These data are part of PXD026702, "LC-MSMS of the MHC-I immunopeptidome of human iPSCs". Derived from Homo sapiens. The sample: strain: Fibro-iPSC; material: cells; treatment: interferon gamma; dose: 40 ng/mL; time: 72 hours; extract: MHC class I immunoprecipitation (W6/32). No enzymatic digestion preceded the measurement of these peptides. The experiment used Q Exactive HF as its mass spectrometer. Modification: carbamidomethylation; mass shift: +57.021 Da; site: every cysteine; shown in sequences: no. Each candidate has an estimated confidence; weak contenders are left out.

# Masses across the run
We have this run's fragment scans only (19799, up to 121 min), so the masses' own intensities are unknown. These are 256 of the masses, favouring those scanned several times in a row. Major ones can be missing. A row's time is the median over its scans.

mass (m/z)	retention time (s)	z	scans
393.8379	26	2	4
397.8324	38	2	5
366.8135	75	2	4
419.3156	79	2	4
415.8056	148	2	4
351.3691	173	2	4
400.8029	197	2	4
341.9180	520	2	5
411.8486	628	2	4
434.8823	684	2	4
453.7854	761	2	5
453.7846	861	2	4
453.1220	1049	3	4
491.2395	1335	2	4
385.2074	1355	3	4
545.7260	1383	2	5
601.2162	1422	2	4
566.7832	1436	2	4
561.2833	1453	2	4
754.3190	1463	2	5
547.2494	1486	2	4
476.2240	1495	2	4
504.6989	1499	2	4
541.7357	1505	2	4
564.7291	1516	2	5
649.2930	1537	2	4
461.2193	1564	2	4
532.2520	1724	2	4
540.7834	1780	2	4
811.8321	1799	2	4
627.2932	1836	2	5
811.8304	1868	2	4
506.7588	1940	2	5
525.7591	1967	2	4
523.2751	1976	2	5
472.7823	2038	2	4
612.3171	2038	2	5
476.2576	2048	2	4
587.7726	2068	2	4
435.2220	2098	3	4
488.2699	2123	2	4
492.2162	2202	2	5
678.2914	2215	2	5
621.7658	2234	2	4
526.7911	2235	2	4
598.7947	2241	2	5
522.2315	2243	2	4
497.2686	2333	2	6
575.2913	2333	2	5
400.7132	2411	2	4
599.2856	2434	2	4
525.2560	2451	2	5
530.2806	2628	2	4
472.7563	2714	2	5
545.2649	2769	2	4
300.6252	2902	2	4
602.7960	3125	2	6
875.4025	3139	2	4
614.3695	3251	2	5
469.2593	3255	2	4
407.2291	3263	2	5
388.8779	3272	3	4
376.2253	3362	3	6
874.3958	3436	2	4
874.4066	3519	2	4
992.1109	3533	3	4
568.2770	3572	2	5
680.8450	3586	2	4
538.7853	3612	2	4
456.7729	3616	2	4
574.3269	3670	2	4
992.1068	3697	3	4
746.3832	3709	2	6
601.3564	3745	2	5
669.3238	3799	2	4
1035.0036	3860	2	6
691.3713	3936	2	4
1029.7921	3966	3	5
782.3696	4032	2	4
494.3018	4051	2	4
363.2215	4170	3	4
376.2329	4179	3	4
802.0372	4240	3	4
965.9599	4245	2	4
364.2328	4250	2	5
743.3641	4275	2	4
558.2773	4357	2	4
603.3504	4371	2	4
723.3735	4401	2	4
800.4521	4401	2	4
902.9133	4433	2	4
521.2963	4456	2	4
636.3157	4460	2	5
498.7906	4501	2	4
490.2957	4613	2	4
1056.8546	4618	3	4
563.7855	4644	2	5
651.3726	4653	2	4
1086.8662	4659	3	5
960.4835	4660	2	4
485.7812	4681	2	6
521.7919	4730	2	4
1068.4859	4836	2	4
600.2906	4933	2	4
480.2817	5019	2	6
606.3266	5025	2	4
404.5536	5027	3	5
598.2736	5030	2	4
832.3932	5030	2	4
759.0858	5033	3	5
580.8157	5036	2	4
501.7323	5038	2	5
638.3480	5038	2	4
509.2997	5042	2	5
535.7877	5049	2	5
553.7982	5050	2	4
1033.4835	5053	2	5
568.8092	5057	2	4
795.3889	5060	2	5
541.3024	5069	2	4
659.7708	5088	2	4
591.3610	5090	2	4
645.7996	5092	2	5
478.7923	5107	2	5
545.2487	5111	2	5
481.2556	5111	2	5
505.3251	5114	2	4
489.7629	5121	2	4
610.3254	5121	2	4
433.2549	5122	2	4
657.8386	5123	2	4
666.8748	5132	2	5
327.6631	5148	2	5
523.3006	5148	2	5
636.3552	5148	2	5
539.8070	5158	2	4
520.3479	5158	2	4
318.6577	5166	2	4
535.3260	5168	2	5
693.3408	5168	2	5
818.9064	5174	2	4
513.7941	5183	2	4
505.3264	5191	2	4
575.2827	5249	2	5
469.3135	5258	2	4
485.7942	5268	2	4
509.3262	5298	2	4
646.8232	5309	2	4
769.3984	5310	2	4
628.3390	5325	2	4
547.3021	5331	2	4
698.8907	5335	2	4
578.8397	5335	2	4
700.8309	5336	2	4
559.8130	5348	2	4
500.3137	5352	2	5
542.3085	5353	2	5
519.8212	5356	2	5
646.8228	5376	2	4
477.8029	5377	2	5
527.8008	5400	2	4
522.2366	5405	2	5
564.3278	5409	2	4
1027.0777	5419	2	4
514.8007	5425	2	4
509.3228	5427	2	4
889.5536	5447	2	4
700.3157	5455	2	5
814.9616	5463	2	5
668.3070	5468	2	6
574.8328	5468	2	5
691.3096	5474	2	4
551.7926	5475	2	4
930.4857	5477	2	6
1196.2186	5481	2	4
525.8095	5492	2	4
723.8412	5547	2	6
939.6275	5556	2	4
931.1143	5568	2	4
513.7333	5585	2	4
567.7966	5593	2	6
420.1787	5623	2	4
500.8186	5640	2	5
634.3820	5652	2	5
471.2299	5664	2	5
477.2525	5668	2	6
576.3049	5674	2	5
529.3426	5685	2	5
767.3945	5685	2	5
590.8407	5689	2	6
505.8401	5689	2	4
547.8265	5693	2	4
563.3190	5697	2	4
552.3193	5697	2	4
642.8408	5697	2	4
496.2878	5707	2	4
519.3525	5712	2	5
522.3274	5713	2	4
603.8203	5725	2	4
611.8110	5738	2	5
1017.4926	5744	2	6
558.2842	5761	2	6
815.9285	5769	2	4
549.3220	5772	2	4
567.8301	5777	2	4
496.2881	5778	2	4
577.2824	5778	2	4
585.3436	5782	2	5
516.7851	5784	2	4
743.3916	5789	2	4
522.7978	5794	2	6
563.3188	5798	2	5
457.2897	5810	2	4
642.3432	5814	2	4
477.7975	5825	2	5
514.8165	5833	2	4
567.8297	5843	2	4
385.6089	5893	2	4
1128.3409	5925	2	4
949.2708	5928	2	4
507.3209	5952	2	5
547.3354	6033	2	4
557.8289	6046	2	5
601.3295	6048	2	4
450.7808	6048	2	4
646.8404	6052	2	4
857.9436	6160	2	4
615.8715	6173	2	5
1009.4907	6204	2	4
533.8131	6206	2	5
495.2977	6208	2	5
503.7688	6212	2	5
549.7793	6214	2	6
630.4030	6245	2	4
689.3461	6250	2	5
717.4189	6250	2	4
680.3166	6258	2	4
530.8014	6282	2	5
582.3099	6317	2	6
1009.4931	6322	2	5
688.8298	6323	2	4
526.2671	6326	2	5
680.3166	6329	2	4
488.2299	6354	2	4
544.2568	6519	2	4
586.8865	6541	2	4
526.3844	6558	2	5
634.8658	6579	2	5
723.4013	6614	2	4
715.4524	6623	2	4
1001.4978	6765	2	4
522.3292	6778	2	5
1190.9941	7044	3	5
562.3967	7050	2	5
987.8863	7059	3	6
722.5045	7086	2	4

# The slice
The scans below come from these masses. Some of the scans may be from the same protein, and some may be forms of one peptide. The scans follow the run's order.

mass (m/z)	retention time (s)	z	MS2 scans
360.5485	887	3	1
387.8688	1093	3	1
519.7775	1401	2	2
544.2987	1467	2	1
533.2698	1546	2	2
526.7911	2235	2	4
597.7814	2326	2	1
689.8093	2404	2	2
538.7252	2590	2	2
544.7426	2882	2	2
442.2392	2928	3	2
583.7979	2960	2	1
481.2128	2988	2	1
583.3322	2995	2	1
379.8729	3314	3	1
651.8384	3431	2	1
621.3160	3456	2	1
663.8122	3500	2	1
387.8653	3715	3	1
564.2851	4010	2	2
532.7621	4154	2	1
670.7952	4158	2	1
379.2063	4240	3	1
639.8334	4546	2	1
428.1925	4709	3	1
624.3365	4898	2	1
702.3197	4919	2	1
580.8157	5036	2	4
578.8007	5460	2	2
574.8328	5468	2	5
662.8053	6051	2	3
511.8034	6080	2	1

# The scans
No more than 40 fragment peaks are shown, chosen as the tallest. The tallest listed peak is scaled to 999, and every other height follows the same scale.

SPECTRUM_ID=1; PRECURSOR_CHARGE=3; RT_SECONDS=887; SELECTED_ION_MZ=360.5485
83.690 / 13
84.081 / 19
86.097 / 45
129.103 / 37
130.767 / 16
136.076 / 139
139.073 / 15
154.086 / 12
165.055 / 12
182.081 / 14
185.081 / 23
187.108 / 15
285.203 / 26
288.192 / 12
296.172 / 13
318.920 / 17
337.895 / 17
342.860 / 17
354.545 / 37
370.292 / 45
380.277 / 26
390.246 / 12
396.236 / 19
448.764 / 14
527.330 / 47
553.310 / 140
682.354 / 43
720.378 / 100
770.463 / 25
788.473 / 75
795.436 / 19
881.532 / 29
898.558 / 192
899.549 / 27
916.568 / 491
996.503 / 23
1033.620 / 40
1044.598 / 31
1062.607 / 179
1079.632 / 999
Explained peaks: 84.081 [immonium K-NH3], 86.097 [immonium L/I], 136.076 [immonium Y], 182.081 [y1], 285.203 [b2], 354.545 [prec-H2O³⁺], 370.292 [a3], 380.277 [b3-H2O], 527.330 [b4], 553.310 [y4], 682.354 [y5], 770.463 [b6], 795.436 [y6], 881.532 [b7-NH3], 898.558 [b7], 1079.632 [prec]
Top candidate: RKLESRKY (high, 99%)

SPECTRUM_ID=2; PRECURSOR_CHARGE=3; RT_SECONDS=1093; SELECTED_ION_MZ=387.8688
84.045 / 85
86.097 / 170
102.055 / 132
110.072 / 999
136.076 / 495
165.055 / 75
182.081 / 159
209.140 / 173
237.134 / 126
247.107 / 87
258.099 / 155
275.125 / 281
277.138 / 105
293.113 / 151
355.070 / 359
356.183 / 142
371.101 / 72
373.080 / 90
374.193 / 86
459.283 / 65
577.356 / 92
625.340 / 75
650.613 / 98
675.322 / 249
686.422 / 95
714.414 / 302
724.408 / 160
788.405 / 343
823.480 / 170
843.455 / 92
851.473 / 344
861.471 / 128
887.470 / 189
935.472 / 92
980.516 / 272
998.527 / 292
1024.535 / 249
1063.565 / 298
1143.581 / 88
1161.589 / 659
Explained peaks: 84.045 [immonium E-H2O], 86.097 [immonium L/I], 102.055 [immonium E], 110.072 [immonium H], 136.076 [immonium Y], 182.081 [y1], 209.140 [int(HV-CO)], 237.134 [int(HV)], 275.125 [b2], 293.113 [y2-H2O], 356.183 [b3-H2O], 374.193 [b3], 675.322 [y5], 686.422 [a6], 714.414 [b6], 788.405 [y6], 823.480 [a7], 851.473 [b7], 887.470 [y7], 980.516 [b8], 1024.535 [y8], 1161.589 [prec]
Top candidate: HHVIARHEY (high, 99%)

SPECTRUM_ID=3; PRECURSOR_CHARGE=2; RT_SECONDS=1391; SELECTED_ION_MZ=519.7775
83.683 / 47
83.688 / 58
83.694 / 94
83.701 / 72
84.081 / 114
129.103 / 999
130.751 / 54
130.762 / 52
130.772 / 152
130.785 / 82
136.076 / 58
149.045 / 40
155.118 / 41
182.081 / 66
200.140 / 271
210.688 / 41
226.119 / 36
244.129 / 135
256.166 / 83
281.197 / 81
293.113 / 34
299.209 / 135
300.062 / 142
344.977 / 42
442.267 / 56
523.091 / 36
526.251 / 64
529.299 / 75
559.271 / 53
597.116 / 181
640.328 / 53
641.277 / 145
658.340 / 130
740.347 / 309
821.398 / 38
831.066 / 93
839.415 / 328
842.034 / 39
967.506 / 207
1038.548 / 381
Explained peaks: 84.081 [immonium K-NH3], 136.076 [immonium Y], 182.081 [y1], 200.140 [b2], 281.197 [b3-H2O], 293.113 [y2-H2O], 299.209 [b3], 442.267 [int(KVVD)], 526.251 [y4], 641.277 [y5], 740.347 [y6], 821.398 [y7-H2O], 839.415 [y7], 967.506 [y8], 1038.548 [prec]
Top candidate: AKVVDKSEY (high, 99%)

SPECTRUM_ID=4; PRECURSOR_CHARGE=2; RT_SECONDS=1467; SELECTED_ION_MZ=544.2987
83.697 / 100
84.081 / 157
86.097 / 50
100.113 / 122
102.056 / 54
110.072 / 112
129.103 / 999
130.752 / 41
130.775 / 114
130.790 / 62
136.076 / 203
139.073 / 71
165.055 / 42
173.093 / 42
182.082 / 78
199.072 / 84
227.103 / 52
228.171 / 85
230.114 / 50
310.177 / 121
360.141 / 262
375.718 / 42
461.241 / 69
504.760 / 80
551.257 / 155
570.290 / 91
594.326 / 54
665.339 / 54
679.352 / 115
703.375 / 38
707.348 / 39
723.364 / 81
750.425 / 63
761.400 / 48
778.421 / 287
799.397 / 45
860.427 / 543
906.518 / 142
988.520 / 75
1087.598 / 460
Explained peaks: 84.081 [immonium K-NH3], 86.097 [immonium L/I], 102.056 [immonium E], 110.072 [immonium H], 136.076 [immonium Y], 182.082 [y1], 228.171 [b2], 310.177 [y2], 594.326 [y5], 665.339 [b6], 723.364 [y6], 750.425 [a7], 761.400 [b7-NH3], 778.421 [b7], 860.427 [y7], 906.518 [b8], 988.520 [y8]
Top candidate: VKHEGNIKY (high, 99%)

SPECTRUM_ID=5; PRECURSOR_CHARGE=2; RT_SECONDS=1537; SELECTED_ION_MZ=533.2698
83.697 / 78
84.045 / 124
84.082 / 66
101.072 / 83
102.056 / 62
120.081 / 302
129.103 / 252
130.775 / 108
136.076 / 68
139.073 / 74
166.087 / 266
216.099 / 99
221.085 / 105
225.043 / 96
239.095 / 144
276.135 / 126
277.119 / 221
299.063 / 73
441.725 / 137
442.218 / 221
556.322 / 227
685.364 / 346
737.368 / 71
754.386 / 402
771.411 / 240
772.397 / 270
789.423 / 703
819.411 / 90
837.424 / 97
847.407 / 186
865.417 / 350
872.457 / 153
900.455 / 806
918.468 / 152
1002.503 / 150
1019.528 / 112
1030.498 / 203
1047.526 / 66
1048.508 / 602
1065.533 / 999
Explained peaks: 84.045 [immonium E-H2O], 84.082 [immonium K-NH3], 101.072 [immonium Q], 102.056 [immonium E], 120.081 [immonium F], 166.087 [y1], 276.135 [y2-H2O], 277.119 [y2-NH3], 441.725 [b8-H2O²⁺], 442.218 [b8-NH3²⁺], 556.322 [b5], 685.364 [b6], 754.386 [b7-H2O], 772.397 [b7], 872.457 [a8], 900.455 [b8], 1065.533 [prec]
Top candidate: VKRGDESQF (high, 99%)

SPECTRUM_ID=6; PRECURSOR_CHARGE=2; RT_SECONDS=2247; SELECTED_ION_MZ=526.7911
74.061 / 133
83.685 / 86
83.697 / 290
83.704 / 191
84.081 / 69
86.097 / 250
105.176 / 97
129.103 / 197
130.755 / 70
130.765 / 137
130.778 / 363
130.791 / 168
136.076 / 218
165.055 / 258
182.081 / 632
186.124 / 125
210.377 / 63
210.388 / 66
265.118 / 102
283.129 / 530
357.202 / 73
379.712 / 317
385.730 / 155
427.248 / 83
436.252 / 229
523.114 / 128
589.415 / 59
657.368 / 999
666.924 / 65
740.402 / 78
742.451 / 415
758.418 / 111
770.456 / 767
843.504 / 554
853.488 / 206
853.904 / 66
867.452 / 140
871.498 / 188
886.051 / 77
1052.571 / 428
Explained peaks: 74.061 [immonium T], 84.081 [immonium K-NH3], 86.097 [immonium L/I], 136.076 [immonium Y], 182.081 [y1], 186.124 [b2], 265.118 [y2-H2O], 283.129 [y2], 385.730 [b7²⁺], 427.248 [b8-H2O²⁺], 436.252 [b8²⁺], 657.368 [b6], 770.456 [b7], 843.504 [a8], 853.488 [b8-H2O], 867.452 [y7], 871.498 [b8], 1052.571 [prec]
Top candidate: GKVRTDITY (high, 99%)

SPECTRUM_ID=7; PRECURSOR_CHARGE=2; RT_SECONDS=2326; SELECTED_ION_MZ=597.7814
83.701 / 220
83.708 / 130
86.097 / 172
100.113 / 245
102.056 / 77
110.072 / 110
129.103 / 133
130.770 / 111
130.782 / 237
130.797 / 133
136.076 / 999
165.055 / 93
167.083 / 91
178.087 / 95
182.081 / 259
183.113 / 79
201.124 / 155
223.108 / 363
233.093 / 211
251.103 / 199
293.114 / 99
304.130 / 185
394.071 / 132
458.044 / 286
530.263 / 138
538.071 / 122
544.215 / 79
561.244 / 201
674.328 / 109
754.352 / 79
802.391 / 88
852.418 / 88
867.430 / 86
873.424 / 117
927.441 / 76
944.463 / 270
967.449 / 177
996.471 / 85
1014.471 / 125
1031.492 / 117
Explained peaks: 86.097 [immonium L/I], 110.072 [immonium H], 136.076 [immonium Y], 182.081 [y1], 223.108 [a2], 233.093 [b2-H2O], 251.103 [b2], 293.114 [y2-NH3], 304.130 [b3-H2O], 544.215 [y4-NH3], 561.244 [y4], 674.328 [y5], 754.352 [b7-NH3], 802.391 [y6], 873.424 [y7], 927.441 [y8-NH3], 944.463 [y8], 1014.471 [y9-NH3], 1031.492 [y9]
Top candidate: YSAAQLHNQY (high, 99%)

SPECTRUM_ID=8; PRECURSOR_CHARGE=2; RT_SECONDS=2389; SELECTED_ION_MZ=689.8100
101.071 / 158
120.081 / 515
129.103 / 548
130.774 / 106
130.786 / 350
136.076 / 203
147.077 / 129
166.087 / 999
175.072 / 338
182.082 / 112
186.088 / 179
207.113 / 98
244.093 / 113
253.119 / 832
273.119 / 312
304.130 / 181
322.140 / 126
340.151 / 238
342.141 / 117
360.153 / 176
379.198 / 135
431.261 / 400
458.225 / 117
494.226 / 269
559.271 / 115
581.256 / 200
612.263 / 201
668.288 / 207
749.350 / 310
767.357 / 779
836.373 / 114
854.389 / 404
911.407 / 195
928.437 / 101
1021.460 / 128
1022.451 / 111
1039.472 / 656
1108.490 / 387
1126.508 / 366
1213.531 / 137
Explained peaks: 101.071 [immonium Q], 120.081 [immonium F], 136.076 [immonium Y], 147.077 [int(SS-CO)], 166.087 [y1], 175.072 [int(SS)], 186.088 [int(GQ)], 253.119 [y2], 273.119 [int(SGQ)], 322.140 [y3-H2O], 340.151 [y3], 360.153 [int(SGQS)], 379.198 [b3], 494.226 [b4], 581.256 [b5], 612.263 [y6], 668.288 [b6], 749.350 [b7-H2O], 767.357 [b7], 836.373 [b8-H2O], 854.389 [b8], 911.407 [b9], 1021.460 [b10-H2O], 1022.451 [b10-NH3], 1039.472 [b10], 1108.490 [b11-H2O], 1126.508 [b11], 1213.531 [b12]
Top candidate: SKYDSSVSGQSSF (high, 99%)

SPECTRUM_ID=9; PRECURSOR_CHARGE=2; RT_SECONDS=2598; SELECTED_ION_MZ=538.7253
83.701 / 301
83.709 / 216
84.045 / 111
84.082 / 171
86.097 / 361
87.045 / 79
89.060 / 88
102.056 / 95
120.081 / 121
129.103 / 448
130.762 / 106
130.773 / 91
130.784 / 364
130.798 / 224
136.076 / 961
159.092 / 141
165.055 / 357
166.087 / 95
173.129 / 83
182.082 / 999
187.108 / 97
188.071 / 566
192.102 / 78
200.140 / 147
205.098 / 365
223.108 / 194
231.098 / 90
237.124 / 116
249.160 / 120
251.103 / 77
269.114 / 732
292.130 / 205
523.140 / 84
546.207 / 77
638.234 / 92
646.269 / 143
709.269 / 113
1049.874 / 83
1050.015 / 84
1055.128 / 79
Explained peaks: 84.045 [immonium E-H2O], 102.056 [immonium E], 136.076 [immonium Y], 182.082 [y1], 237.124 [a2], 251.103 [y2-H2O], 269.114 [y2], 638.234 [b5], 709.269 [b6]
Top candidate: YTEEDAVSY (high, 99%)

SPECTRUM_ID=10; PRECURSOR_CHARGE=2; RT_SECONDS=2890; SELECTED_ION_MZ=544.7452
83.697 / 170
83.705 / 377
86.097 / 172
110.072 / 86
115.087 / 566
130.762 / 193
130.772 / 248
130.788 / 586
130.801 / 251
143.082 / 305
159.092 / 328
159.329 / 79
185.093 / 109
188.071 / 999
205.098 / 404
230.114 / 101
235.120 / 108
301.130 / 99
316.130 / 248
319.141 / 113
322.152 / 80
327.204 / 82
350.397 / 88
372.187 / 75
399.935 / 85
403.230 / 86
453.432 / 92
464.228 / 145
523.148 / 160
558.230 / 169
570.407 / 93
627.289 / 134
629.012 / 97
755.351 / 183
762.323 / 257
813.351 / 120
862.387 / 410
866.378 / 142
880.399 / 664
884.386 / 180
Explained peaks: 110.072 [immonium H], 115.087 [a2], 143.082 [b2], 159.092 [immonium W], 205.098 [y1], 230.114 [b3], 316.130 [y2-H2O], 322.152 [int(SPH)], 464.228 [b5], 558.230 [int(HYQE)], 627.289 [b6], 755.351 [b7], 762.323 [y5], 866.378 [b8-H2O], 884.386 [b8]
Top candidate: AASPHYQEW (high, 99%)

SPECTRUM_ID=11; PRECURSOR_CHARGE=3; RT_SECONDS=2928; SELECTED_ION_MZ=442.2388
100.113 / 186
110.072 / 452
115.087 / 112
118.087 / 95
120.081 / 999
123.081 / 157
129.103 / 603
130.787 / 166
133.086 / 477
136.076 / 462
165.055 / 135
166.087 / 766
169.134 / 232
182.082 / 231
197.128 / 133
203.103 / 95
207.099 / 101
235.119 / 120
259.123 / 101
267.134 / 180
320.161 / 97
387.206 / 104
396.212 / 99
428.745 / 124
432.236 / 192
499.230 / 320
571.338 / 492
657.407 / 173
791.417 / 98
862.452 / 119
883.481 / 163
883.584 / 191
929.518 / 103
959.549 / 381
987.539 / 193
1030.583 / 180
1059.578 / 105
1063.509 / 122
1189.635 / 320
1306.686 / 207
Explained peaks: 120.081 [immonium F], 166.087 [y1], 267.134 [y2], 320.161 [y3-H2O], 387.206 [b7-H2O²⁺], 396.212 [b7²⁺], 432.236 [b3], 791.417 [b7], 959.549 [a9], 987.539 [b9]
Top candidate: RQFKSGSPVATF (fairly high, 90%)
Probable second peptide in the scan: HPYTEKPRLW, charge 3, m/z 442.90; its peaks: 235.119 [b2], 499.230 [b4], 571.338 [y4], 929.518 [y7], 1189.635 [y9]

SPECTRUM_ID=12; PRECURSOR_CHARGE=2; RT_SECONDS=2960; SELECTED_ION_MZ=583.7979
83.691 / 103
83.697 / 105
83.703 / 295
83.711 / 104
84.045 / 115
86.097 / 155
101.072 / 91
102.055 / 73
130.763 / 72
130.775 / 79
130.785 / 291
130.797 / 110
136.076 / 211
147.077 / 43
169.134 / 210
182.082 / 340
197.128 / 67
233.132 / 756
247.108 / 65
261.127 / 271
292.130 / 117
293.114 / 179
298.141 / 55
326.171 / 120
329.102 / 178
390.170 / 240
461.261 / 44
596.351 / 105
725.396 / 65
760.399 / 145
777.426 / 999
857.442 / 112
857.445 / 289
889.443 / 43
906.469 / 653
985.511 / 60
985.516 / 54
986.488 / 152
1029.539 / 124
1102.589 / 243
Explained peaks: 84.045 [immonium E-H2O], 86.097 [immonium L/I], 101.072 [immonium Q], 102.055 [immonium E], 136.076 [immonium Y], 182.082 [y1], 197.128 [b2-CH4SO], 233.132 [a2], 261.127 [b2], 292.130 [y2-H2O], 293.114 [y2-NH3], 326.171 [b3-CH4SO], 390.170 [b3], 596.351 [int(PRTLQ)], 760.399 [y6-NH3], 777.426 [y6], 889.443 [y7-NH3], 906.469 [y7], 985.511 [b8]
Top candidate: M[Oxidation]IEPRTLQY (high, 99%)

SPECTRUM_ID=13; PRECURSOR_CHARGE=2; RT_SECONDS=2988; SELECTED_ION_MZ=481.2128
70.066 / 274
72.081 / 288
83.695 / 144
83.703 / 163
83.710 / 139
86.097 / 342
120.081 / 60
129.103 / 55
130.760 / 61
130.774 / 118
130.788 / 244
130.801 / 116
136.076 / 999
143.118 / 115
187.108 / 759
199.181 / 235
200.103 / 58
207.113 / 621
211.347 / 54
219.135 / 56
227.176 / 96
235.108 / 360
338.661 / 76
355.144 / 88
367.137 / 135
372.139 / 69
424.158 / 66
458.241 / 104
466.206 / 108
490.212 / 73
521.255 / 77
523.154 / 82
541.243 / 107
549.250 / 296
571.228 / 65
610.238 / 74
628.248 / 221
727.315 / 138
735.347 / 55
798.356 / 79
Explained peaks: 72.081 [immonium V], 136.076 [immonium Y], 207.113 [a2], 235.108 [b2], 367.137 [int(GGHD)], 571.228 [y5], 610.238 [y6-H2O], 628.248 [y6], 727.315 [y7], 798.356 [y8]
Top candidate: YAVGGHDGW (high, 99%)

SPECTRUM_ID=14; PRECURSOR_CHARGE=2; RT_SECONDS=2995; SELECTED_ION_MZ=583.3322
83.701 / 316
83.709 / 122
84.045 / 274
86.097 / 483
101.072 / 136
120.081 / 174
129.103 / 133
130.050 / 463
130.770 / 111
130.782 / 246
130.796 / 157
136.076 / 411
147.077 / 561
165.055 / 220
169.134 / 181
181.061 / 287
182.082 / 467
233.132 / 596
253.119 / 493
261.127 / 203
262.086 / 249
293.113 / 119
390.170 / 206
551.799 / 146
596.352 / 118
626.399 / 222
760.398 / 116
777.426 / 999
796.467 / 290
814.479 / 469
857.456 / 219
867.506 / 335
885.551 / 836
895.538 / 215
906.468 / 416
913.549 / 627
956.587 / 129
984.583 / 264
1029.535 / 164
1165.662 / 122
Explained peaks: 86.097 [immonium L/I], 136.076 [immonium Y], 182.082 [y1], 253.119 [y2], 626.399 [b5], 796.467 [b7-H2O], 814.479 [b7], 885.551 [a8], 895.538 [b8-H2O], 913.549 [b8], 956.587 [a9], 984.583 [b9], 1165.662 [prec]
Top candidate: RKILDTSVAY (fairly high, 90%)
Probable second peptide in the scan: M[Oxidation]IEPRTLQY, charge 2, m/z 583.80; its peaks: 261.127 [b2], 390.170 [b3], 777.426 [y6], 857.456 [b7], 906.468 [y7]

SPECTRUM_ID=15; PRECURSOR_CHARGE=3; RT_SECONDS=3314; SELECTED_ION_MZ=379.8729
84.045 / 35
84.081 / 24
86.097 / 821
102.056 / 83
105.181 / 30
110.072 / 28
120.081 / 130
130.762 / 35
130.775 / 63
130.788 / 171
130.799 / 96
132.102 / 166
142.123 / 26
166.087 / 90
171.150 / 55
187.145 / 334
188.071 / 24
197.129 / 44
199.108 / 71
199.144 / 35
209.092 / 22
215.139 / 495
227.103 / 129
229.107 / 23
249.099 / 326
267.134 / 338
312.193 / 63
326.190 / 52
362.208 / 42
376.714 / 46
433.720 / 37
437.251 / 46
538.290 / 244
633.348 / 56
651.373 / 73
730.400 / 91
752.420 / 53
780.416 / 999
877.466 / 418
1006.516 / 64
Explained peaks: 84.045 [immonium E-H2O], 86.097 [immonium L/I], 102.056 [immonium E], 110.072 [immonium H], 120.081 [immonium F], 132.102 [y1], 199.108 [int(EP-CO)], 209.092 [int(EP-H2O)], 227.103 [int(EP)], 326.190 [b5²⁺], 538.290 [b4], 633.348 [int(PRHIE)], 651.373 [b5], 730.400 [int(PRHIEP)], 752.420 [a6], 780.416 [b6], 877.466 [b7], 1006.516 [b8]
Top candidate: FPRHIEPEL (high, 99%)

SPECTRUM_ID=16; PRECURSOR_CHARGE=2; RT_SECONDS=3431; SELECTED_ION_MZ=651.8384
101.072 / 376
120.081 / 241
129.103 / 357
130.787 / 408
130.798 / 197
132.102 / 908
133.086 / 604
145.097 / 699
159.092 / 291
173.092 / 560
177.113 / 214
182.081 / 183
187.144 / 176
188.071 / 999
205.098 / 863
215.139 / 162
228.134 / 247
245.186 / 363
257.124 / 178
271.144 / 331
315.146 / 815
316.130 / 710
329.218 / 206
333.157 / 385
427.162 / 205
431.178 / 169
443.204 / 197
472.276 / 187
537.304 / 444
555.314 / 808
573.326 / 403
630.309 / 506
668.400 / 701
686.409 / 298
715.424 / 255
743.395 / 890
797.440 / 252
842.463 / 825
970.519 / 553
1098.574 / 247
Explained peaks: 101.072 [immonium Q], 145.097 [a2], 159.092 [immonium W], 173.092 [b2], 205.098 [y1], 315.146 [y2-H2O], 316.130 [y2-NH3], 333.157 [y2], 431.178 [b4], 443.204 [y3-H2O], 630.309 [b6], 743.395 [b7], 842.463 [b8], 970.519 [b9], 1098.574 [b10]
Top candidate: TAEEKAIVQQW (high, 99%)

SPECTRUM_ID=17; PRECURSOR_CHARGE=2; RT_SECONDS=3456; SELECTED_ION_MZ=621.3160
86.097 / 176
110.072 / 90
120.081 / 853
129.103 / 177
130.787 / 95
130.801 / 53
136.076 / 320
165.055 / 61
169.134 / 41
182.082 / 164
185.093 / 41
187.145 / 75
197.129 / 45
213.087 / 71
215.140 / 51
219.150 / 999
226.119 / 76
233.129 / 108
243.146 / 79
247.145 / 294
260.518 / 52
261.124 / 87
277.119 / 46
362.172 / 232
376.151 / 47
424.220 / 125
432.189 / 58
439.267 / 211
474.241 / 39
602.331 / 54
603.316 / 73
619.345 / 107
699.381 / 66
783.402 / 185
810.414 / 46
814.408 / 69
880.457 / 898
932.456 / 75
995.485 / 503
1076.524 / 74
Explained peaks: 120.081 [immonium F], 136.076 [immonium Y], 169.134 [int(PV-CO)], 182.082 [y1], 185.093 [int(DP-CO)], 197.129 [int(PV)], 213.087 [int(DP)], 219.150 [a2], 233.129 [int(PY-CO)], 243.146 [int(NK)], 247.145 [b2], 261.124 [int(PY)], 362.172 [b3], 376.151 [int(DPY)], 424.220 [y3], 439.267 [int(PVNK)], 603.316 [y5-NH3], 699.381 [int(PYPVNK)], 783.402 [y6], 880.457 [y7], 932.456 [b8], 995.485 [y8]
Top candidate: FVDPYPVNKY (high, 99%)

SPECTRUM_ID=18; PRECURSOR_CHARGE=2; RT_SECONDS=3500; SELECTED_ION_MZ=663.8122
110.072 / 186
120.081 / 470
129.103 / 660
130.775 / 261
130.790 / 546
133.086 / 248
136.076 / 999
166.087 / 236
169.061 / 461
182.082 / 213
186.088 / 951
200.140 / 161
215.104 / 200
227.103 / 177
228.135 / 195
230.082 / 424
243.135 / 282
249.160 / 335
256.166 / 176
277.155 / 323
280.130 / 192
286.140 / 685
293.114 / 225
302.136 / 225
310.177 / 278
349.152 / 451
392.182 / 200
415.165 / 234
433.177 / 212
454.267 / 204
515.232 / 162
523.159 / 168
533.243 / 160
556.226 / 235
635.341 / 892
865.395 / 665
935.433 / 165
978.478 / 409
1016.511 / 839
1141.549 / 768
Explained peaks: 136.076 [immonium Y], 169.061 [b2-NH3], 182.082 [y1], 186.088 [b2], 249.160 [int(YL-CO)], 277.155 [int(YL)], 310.177 [y2], 349.152 [b3], 392.182 [int(YLD)], 454.267 [int(PDLK)], 635.341 [y5], 865.395 [y7], 978.478 [y8], 1141.549 [y9]
Top candidate: GQYLDDPDLKY (high, 99%)

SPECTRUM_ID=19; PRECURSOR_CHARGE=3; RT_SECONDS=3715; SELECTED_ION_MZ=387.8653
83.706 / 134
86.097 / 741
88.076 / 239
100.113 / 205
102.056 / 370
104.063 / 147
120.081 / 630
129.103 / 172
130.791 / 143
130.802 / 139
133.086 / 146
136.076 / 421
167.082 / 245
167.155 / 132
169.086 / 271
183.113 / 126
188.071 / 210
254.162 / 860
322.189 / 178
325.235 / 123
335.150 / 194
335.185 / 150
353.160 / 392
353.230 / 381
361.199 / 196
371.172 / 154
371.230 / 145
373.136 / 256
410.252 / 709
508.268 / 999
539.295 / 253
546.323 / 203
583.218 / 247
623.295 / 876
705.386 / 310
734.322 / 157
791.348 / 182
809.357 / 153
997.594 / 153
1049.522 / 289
Explained peaks: 102.056 [immonium E], 120.081 [immonium F], 254.162 [b2], 325.235 [a3], 353.230 [b3], 361.199 [y2], 410.252 [b4], 508.268 [y3], 539.295 [b5], 623.295 [y4], 734.322 [y5-H2O], 791.348 [y6-H2O], 809.357 [y6]
Top candidate: RPVGEDFRW (high, 99%)

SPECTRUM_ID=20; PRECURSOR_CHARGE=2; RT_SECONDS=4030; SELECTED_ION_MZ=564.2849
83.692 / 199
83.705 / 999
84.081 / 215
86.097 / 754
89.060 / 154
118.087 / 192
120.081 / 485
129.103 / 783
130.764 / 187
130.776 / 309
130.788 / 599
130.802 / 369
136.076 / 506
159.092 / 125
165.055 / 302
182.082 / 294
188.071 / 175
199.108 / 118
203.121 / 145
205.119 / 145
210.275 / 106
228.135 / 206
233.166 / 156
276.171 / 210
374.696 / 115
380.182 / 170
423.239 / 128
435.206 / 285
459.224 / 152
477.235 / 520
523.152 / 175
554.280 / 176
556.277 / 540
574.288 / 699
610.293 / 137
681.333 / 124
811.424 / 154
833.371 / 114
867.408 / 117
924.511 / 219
Explained peaks: 84.081 [immonium K-NH3], 120.081 [immonium F], 136.076 [immonium Y], 182.082 [y1], 276.171 [b2], 374.696 [b6²⁺], 380.182 [y3], 423.239 [b3], 459.224 [y4-H2O], 477.235 [y4], 554.280 [b4], 556.277 [y5-H2O], 574.288 [y5]
Top candidate: FKFMPPPTY (high, 99%)

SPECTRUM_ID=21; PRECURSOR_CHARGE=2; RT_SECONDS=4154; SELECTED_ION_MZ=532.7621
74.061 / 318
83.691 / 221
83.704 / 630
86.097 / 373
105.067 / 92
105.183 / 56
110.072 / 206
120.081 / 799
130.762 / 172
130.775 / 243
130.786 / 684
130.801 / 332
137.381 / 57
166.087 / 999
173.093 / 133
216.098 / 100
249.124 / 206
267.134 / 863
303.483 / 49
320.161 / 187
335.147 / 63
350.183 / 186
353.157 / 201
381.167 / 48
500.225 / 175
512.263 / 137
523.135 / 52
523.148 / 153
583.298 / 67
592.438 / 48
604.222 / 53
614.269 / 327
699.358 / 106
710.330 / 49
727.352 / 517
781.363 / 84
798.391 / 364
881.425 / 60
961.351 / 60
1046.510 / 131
Explained peaks: 74.061 [immonium T], 86.097 [immonium L/I], 110.072 [immonium H], 120.081 [immonium F], 166.087 [y1], 173.093 [int(AT)], 216.098 [b2], 249.124 [y2-H2O], 267.134 [y2], 320.161 [y3-H2O], 335.147 [b3-H2O], 353.157 [b3], 500.225 [b4], 512.263 [int(HFNL)], 614.269 [b5], 699.358 [a6], 710.330 [b6-NH3], 727.352 [b6], 781.363 [b7-NH3], 798.391 [b7], 881.425 [b8-H2O]
Top candidate: SQHFNLATF (high, 99%)

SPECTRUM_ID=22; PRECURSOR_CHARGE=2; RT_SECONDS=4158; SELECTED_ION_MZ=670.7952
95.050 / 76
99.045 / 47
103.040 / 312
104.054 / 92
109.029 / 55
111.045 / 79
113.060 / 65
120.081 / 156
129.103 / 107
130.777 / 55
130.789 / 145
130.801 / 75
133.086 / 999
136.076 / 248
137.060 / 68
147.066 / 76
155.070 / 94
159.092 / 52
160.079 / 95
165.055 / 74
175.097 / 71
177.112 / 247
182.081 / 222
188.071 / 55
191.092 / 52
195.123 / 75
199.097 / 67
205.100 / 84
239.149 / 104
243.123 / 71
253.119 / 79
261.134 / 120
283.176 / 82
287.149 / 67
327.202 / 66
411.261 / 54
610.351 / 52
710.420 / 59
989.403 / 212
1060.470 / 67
Explained peaks: 104.054 [immonium M], 120.081 [immonium F], 136.076 [immonium Y], 182.081 [y1], 205.100 [a2], 253.119 [y2], 989.403 [b8]
Top candidate: MTDEIFHDVAY (fairly high, 90%)

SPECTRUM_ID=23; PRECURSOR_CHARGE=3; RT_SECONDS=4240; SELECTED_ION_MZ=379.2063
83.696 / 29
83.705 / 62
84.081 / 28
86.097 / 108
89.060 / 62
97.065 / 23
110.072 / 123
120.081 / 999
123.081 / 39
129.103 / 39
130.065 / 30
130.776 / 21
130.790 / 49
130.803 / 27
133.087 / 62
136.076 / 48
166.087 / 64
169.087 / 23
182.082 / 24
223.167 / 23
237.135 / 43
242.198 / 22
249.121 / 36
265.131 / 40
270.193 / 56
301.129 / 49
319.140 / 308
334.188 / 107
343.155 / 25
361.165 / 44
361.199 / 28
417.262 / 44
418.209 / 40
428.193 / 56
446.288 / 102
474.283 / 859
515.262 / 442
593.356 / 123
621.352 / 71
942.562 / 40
Explained peaks: 86.097 [immonium L/I], 110.072 [immonium H], 120.081 [immonium F], 136.076 [immonium Y], 182.082 [y1], 237.135 [int(VH)], 242.198 [a2], 270.193 [b2], 301.129 [y2-H2O], 319.140 [y2], 334.188 [int(PVH)], 417.262 [b3], 418.209 [y3], 446.288 [a4], 474.283 [b4], 515.262 [y4], 593.356 [a5], 621.352 [b5]
Top candidate: RIFGFPVHY (high, 99%)

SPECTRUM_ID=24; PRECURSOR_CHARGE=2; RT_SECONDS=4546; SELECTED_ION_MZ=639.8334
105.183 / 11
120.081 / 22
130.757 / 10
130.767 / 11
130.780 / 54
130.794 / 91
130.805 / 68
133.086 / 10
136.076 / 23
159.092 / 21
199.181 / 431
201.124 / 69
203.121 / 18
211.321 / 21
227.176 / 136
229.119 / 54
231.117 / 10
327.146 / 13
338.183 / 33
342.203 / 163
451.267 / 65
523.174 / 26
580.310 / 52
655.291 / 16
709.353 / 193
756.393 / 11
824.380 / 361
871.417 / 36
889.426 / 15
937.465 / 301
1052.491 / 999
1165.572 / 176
Explained peaks: 136.076 [immonium Y], 199.181 [a2], 201.124 [int(LD-CO)], 227.176 [b2], 229.119 [int(LD)], 338.183 [y2], 342.203 [b3], 451.267 [y3], 580.310 [y4], 709.353 [y5], 824.380 [y6], 937.465 [y7], 1052.491 [y8], 1165.572 [y9]
Top candidate: LLDLDEELRY (high, 99%)

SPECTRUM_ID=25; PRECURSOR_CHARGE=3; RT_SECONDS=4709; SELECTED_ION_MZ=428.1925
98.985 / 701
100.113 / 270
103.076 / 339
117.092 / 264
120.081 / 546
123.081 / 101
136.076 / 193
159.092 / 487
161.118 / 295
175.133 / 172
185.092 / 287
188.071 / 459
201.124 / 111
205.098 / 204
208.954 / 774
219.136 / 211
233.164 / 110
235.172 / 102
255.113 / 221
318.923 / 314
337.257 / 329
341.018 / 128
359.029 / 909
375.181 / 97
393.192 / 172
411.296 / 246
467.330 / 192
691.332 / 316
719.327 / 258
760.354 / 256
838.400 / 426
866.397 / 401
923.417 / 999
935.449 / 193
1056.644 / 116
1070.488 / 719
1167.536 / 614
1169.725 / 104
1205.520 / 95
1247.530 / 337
Explained peaks: 120.081 [immonium F], 136.076 [immonium Y], 159.092 [immonium W], 185.092 [a2], 205.098 [y1], 760.354 [y5], 923.417 [y6], 1070.488 [y7], 1167.536 [y8]
Top candidate: DPFYDRFHW (high, 99%)

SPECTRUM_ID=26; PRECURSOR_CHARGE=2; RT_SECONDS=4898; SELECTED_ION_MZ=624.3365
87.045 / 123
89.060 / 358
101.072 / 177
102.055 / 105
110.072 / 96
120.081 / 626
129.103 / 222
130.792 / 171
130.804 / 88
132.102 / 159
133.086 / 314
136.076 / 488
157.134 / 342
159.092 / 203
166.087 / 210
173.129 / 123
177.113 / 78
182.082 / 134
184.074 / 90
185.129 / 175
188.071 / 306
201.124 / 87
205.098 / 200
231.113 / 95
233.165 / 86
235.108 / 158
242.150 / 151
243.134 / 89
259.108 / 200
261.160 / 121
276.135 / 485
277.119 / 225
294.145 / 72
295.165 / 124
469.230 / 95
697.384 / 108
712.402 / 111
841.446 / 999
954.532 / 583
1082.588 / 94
Explained peaks: 101.072 [immonium Q], 102.055 [immonium E], 120.081 [immonium F], 166.087 [y1], 276.135 [y2-H2O], 277.119 [y2-NH3], 294.145 [y2], 469.230 [int(PELE)], 712.402 [b6], 841.446 [b7], 954.532 [b8], 1082.588 [b9]
Top candidate: FPKPELEIQF (fairly high, 90%)

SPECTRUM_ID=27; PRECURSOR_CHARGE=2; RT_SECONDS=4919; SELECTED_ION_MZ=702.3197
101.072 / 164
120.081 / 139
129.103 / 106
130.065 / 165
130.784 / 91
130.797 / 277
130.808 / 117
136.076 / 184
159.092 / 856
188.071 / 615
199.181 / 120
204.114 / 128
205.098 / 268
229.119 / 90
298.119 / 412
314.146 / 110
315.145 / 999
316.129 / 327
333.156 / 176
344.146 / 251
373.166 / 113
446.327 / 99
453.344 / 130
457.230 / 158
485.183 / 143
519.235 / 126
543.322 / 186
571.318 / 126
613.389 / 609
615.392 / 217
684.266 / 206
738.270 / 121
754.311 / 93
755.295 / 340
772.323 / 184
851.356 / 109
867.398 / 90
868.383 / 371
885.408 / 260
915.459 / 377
Explained peaks: 101.072 [immonium Q], 159.092 [immonium W], 205.098 [y1], 314.146 [b3], 315.145 [y2-H2O], 316.129 [y2-NH3], 333.156 [y2], 519.235 [y3], 684.266 [b7-NH3], 754.311 [b8-H2O], 755.295 [b8-NH3], 772.323 [b8], 867.398 [b9-H2O], 868.383 [b9-NH3], 885.408 [b9]
Top candidate: NAQNTDGAIWQW (fairly high, 90%)

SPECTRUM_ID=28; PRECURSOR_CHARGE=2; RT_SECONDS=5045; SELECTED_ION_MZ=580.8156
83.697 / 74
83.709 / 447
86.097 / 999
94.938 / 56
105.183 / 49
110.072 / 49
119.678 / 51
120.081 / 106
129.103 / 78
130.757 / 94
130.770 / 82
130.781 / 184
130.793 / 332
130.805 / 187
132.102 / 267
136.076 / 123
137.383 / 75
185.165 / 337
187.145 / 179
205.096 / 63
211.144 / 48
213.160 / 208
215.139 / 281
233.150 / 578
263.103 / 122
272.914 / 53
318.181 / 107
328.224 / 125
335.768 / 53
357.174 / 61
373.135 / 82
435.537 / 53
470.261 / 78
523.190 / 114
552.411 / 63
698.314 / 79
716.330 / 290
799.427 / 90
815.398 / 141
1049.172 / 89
Explained peaks: no assignments
Top candidate: none found

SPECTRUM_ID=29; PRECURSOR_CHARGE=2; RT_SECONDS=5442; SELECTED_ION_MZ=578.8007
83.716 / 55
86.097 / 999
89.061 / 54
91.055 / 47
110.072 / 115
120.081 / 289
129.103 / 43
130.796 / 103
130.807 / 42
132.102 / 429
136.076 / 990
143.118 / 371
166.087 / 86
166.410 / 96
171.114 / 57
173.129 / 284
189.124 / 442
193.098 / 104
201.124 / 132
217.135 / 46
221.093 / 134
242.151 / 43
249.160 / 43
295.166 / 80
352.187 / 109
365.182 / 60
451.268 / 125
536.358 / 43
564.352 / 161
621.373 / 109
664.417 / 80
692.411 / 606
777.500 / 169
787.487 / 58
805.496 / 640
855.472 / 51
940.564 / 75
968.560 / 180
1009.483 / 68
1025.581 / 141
Explained peaks: 86.097 [immonium L/I], 120.081 [immonium F], 132.102 [y1], 136.076 [immonium Y], 143.118 [int(GI-CO)], 171.114 [int(GI)], 173.129 [a2], 193.098 [int(GY-CO)], 201.124 [b2], 221.093 [int(GY)], 242.151 [int(GIA)], 295.166 [y2], 352.187 [y3]
Top candidate: SLFDGIATGYL (low, 40%)
Probable second peptide in the scan: SLLHLGALYGI, charge 2, m/z 578.84; its peaks: 189.124 [y2], 451.268 [b4], 564.352 [b5], 621.373 [b6], 692.411 [b7], 805.496 [b8], 968.560 [b9], 1025.581 [b10]

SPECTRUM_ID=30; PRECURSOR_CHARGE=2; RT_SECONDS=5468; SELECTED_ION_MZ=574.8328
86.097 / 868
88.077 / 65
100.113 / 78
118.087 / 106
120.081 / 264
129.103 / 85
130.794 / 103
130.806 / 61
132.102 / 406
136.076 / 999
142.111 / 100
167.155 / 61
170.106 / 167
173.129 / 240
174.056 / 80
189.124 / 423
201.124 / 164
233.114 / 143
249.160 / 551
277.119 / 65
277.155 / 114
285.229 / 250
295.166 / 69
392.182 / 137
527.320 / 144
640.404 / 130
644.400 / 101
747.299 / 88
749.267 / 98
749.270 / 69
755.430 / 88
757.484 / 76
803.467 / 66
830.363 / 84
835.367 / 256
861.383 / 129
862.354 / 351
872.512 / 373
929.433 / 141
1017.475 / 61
Explained peaks: 86.097 [immonium L/I], 118.087 [y1], 136.076 [immonium Y], 233.114 [y2], 249.160 [a2], 277.155 [b2], 392.182 [b3], 644.400 [y6], 757.484 [y7], 803.467 [b7], 872.512 [y8]
Top candidate: YLDIKGLLDV (high, 99%)

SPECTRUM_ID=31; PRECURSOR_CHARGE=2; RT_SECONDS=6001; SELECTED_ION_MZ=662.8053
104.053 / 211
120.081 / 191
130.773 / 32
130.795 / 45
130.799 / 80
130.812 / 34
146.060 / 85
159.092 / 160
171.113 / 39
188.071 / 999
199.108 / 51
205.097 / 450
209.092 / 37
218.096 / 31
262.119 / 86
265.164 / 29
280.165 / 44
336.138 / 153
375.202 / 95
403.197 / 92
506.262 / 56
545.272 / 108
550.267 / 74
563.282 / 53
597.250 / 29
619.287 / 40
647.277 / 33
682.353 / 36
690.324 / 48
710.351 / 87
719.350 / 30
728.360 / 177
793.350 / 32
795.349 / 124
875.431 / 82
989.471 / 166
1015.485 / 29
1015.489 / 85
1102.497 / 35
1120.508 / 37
Explained peaks: 104.053 [immonium M], 120.081 [immonium F], 159.092 [immonium W], 199.108 [a2], 205.097 [y1], 209.092 [b2-H2O], 262.119 [int(FN)], 336.138 [y2], 403.197 [int(PTGF)], 506.262 [b5-H2O], 550.267 [int(PTGFF)], 563.282 [b6-H2O], 597.250 [y4], 710.351 [b7-H2O], 728.360 [b7], 875.431 [b8], 989.471 [b9], 1102.497 [b10-H2O], 1120.508 [b10]
Top candidate: EPVPTGFFNMW (fairly high, 90%)

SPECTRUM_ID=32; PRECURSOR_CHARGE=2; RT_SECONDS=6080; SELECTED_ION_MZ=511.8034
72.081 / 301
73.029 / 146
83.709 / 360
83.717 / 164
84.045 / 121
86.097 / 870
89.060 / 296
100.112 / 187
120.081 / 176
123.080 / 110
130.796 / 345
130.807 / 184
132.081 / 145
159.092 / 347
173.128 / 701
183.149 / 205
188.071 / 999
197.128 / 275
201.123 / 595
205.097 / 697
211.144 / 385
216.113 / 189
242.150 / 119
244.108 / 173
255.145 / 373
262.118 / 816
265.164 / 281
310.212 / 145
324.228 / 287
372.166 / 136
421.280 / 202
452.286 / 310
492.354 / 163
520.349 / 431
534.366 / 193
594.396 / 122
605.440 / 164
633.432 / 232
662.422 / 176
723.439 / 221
Explained peaks: 72.081 [immonium V], 84.045 [immonium Q-NH3], 86.097 [immonium L/I], 159.092 [immonium W], 197.128 [b2], 205.097 [y1], 244.108 [y2-H2O], 262.118 [y2], 310.212 [b3], 324.228 [int(LPL)], 372.166 [y3-H2O], 421.280 [int(PLPL)], 452.286 [int(PLLQ)], 492.354 [a5], 520.349 [b5], 534.366 [int(PLPLL)], 605.440 [a6], 633.432 [b6], 662.422 [int(PLPLLQ)]
Top candidate: VPLPLLQGW (high, 99%)

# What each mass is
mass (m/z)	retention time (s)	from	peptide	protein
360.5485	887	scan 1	RKLESRKY	DNMT3B
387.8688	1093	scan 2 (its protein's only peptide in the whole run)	HHVIARHEY	CHURC1 (rests on one peptide)
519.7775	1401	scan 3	AKVVDKSEY	NCAPD3
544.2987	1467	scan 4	VKHEGNIKY	DNMT3B
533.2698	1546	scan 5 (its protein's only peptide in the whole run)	VKRGDESQF	CFAP298 (rests on one peptide)
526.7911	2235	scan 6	GKVRTDITY	RPS4X
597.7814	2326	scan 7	YSAAQLHNQY	ZIC2
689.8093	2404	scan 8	SKYDSSVSGQSSF	OCIAD1
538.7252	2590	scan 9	YTEEDAVSY	PRKAR1B
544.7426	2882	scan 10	AASPHYQEW	SAMD1
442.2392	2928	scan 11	RQFKSGSPVATF	GRWD1
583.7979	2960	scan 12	M[Oxidation]IEPRTLQY	RPS16
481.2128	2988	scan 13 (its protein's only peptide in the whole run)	YAVGGHDGW	KLHL4 (or a close relative) (rests on one peptide)
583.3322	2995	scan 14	RKILDTSVAY	KIF1B
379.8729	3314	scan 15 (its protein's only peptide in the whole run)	FPRHIEPEL	CCZ1 (rests on one peptide)
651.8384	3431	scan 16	TAEEKAIVQQW	EEF1E1
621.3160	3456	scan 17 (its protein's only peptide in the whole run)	FVDPYPVNKY	KLHL15 (rests on one peptide)
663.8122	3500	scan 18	GQYLDDPDLKY	DNMT1
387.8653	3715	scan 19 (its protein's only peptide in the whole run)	RPVGEDFRW	CZIB (rests on one peptide)
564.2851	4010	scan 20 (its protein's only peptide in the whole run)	FKFMPPPTY	TXNIP (rests on one peptide)
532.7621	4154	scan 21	SQHFNLATF	DNMT3B
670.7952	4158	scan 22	MTDEIFHDVAY	SLC4A7 (or a close relative)
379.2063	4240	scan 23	RIFGFPVHY	DNMT3B
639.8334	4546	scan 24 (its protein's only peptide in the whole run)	LLDLDEELRY	IFT43 (rests on one peptide)
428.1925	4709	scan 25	DPFYDRFHW	KIF1B
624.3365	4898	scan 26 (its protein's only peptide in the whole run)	FPKPELEIQF	KIF20B (rests on one peptide)
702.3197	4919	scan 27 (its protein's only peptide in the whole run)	NAQNTDGAIWQW	TRIP12 (rests on one peptide)
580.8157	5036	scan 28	not assigned	-
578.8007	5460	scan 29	SLFDGIATGYL (only a guess)	DNMT3B, if the peptide is right
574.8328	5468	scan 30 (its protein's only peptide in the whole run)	YLDIKGLLDV	SKP1 (rests on one peptide)
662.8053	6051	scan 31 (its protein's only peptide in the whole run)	EPVPTGFFNMW	WDR41 (rests on one peptide)
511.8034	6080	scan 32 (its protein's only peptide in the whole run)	VPLPLLQGW	MAL2 (rests on one peptide)

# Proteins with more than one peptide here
- Scans 1, 4, 21 and 23: 4 peptides of DNA (cytosine-5)-methyltransferase 3B (DNMT3B, Q9UBC3). These scans cover residues 284-292, 368-375, 616-624 and 807-815 of its 853 residues. Scan 29 may belong here too.
- Scans 14 and 25: 2 peptides of Kinesin-like protein KIF1B (KIF1B, O60333). These scans cover residues 878-886 and 1462-1471 of its 1816 residues.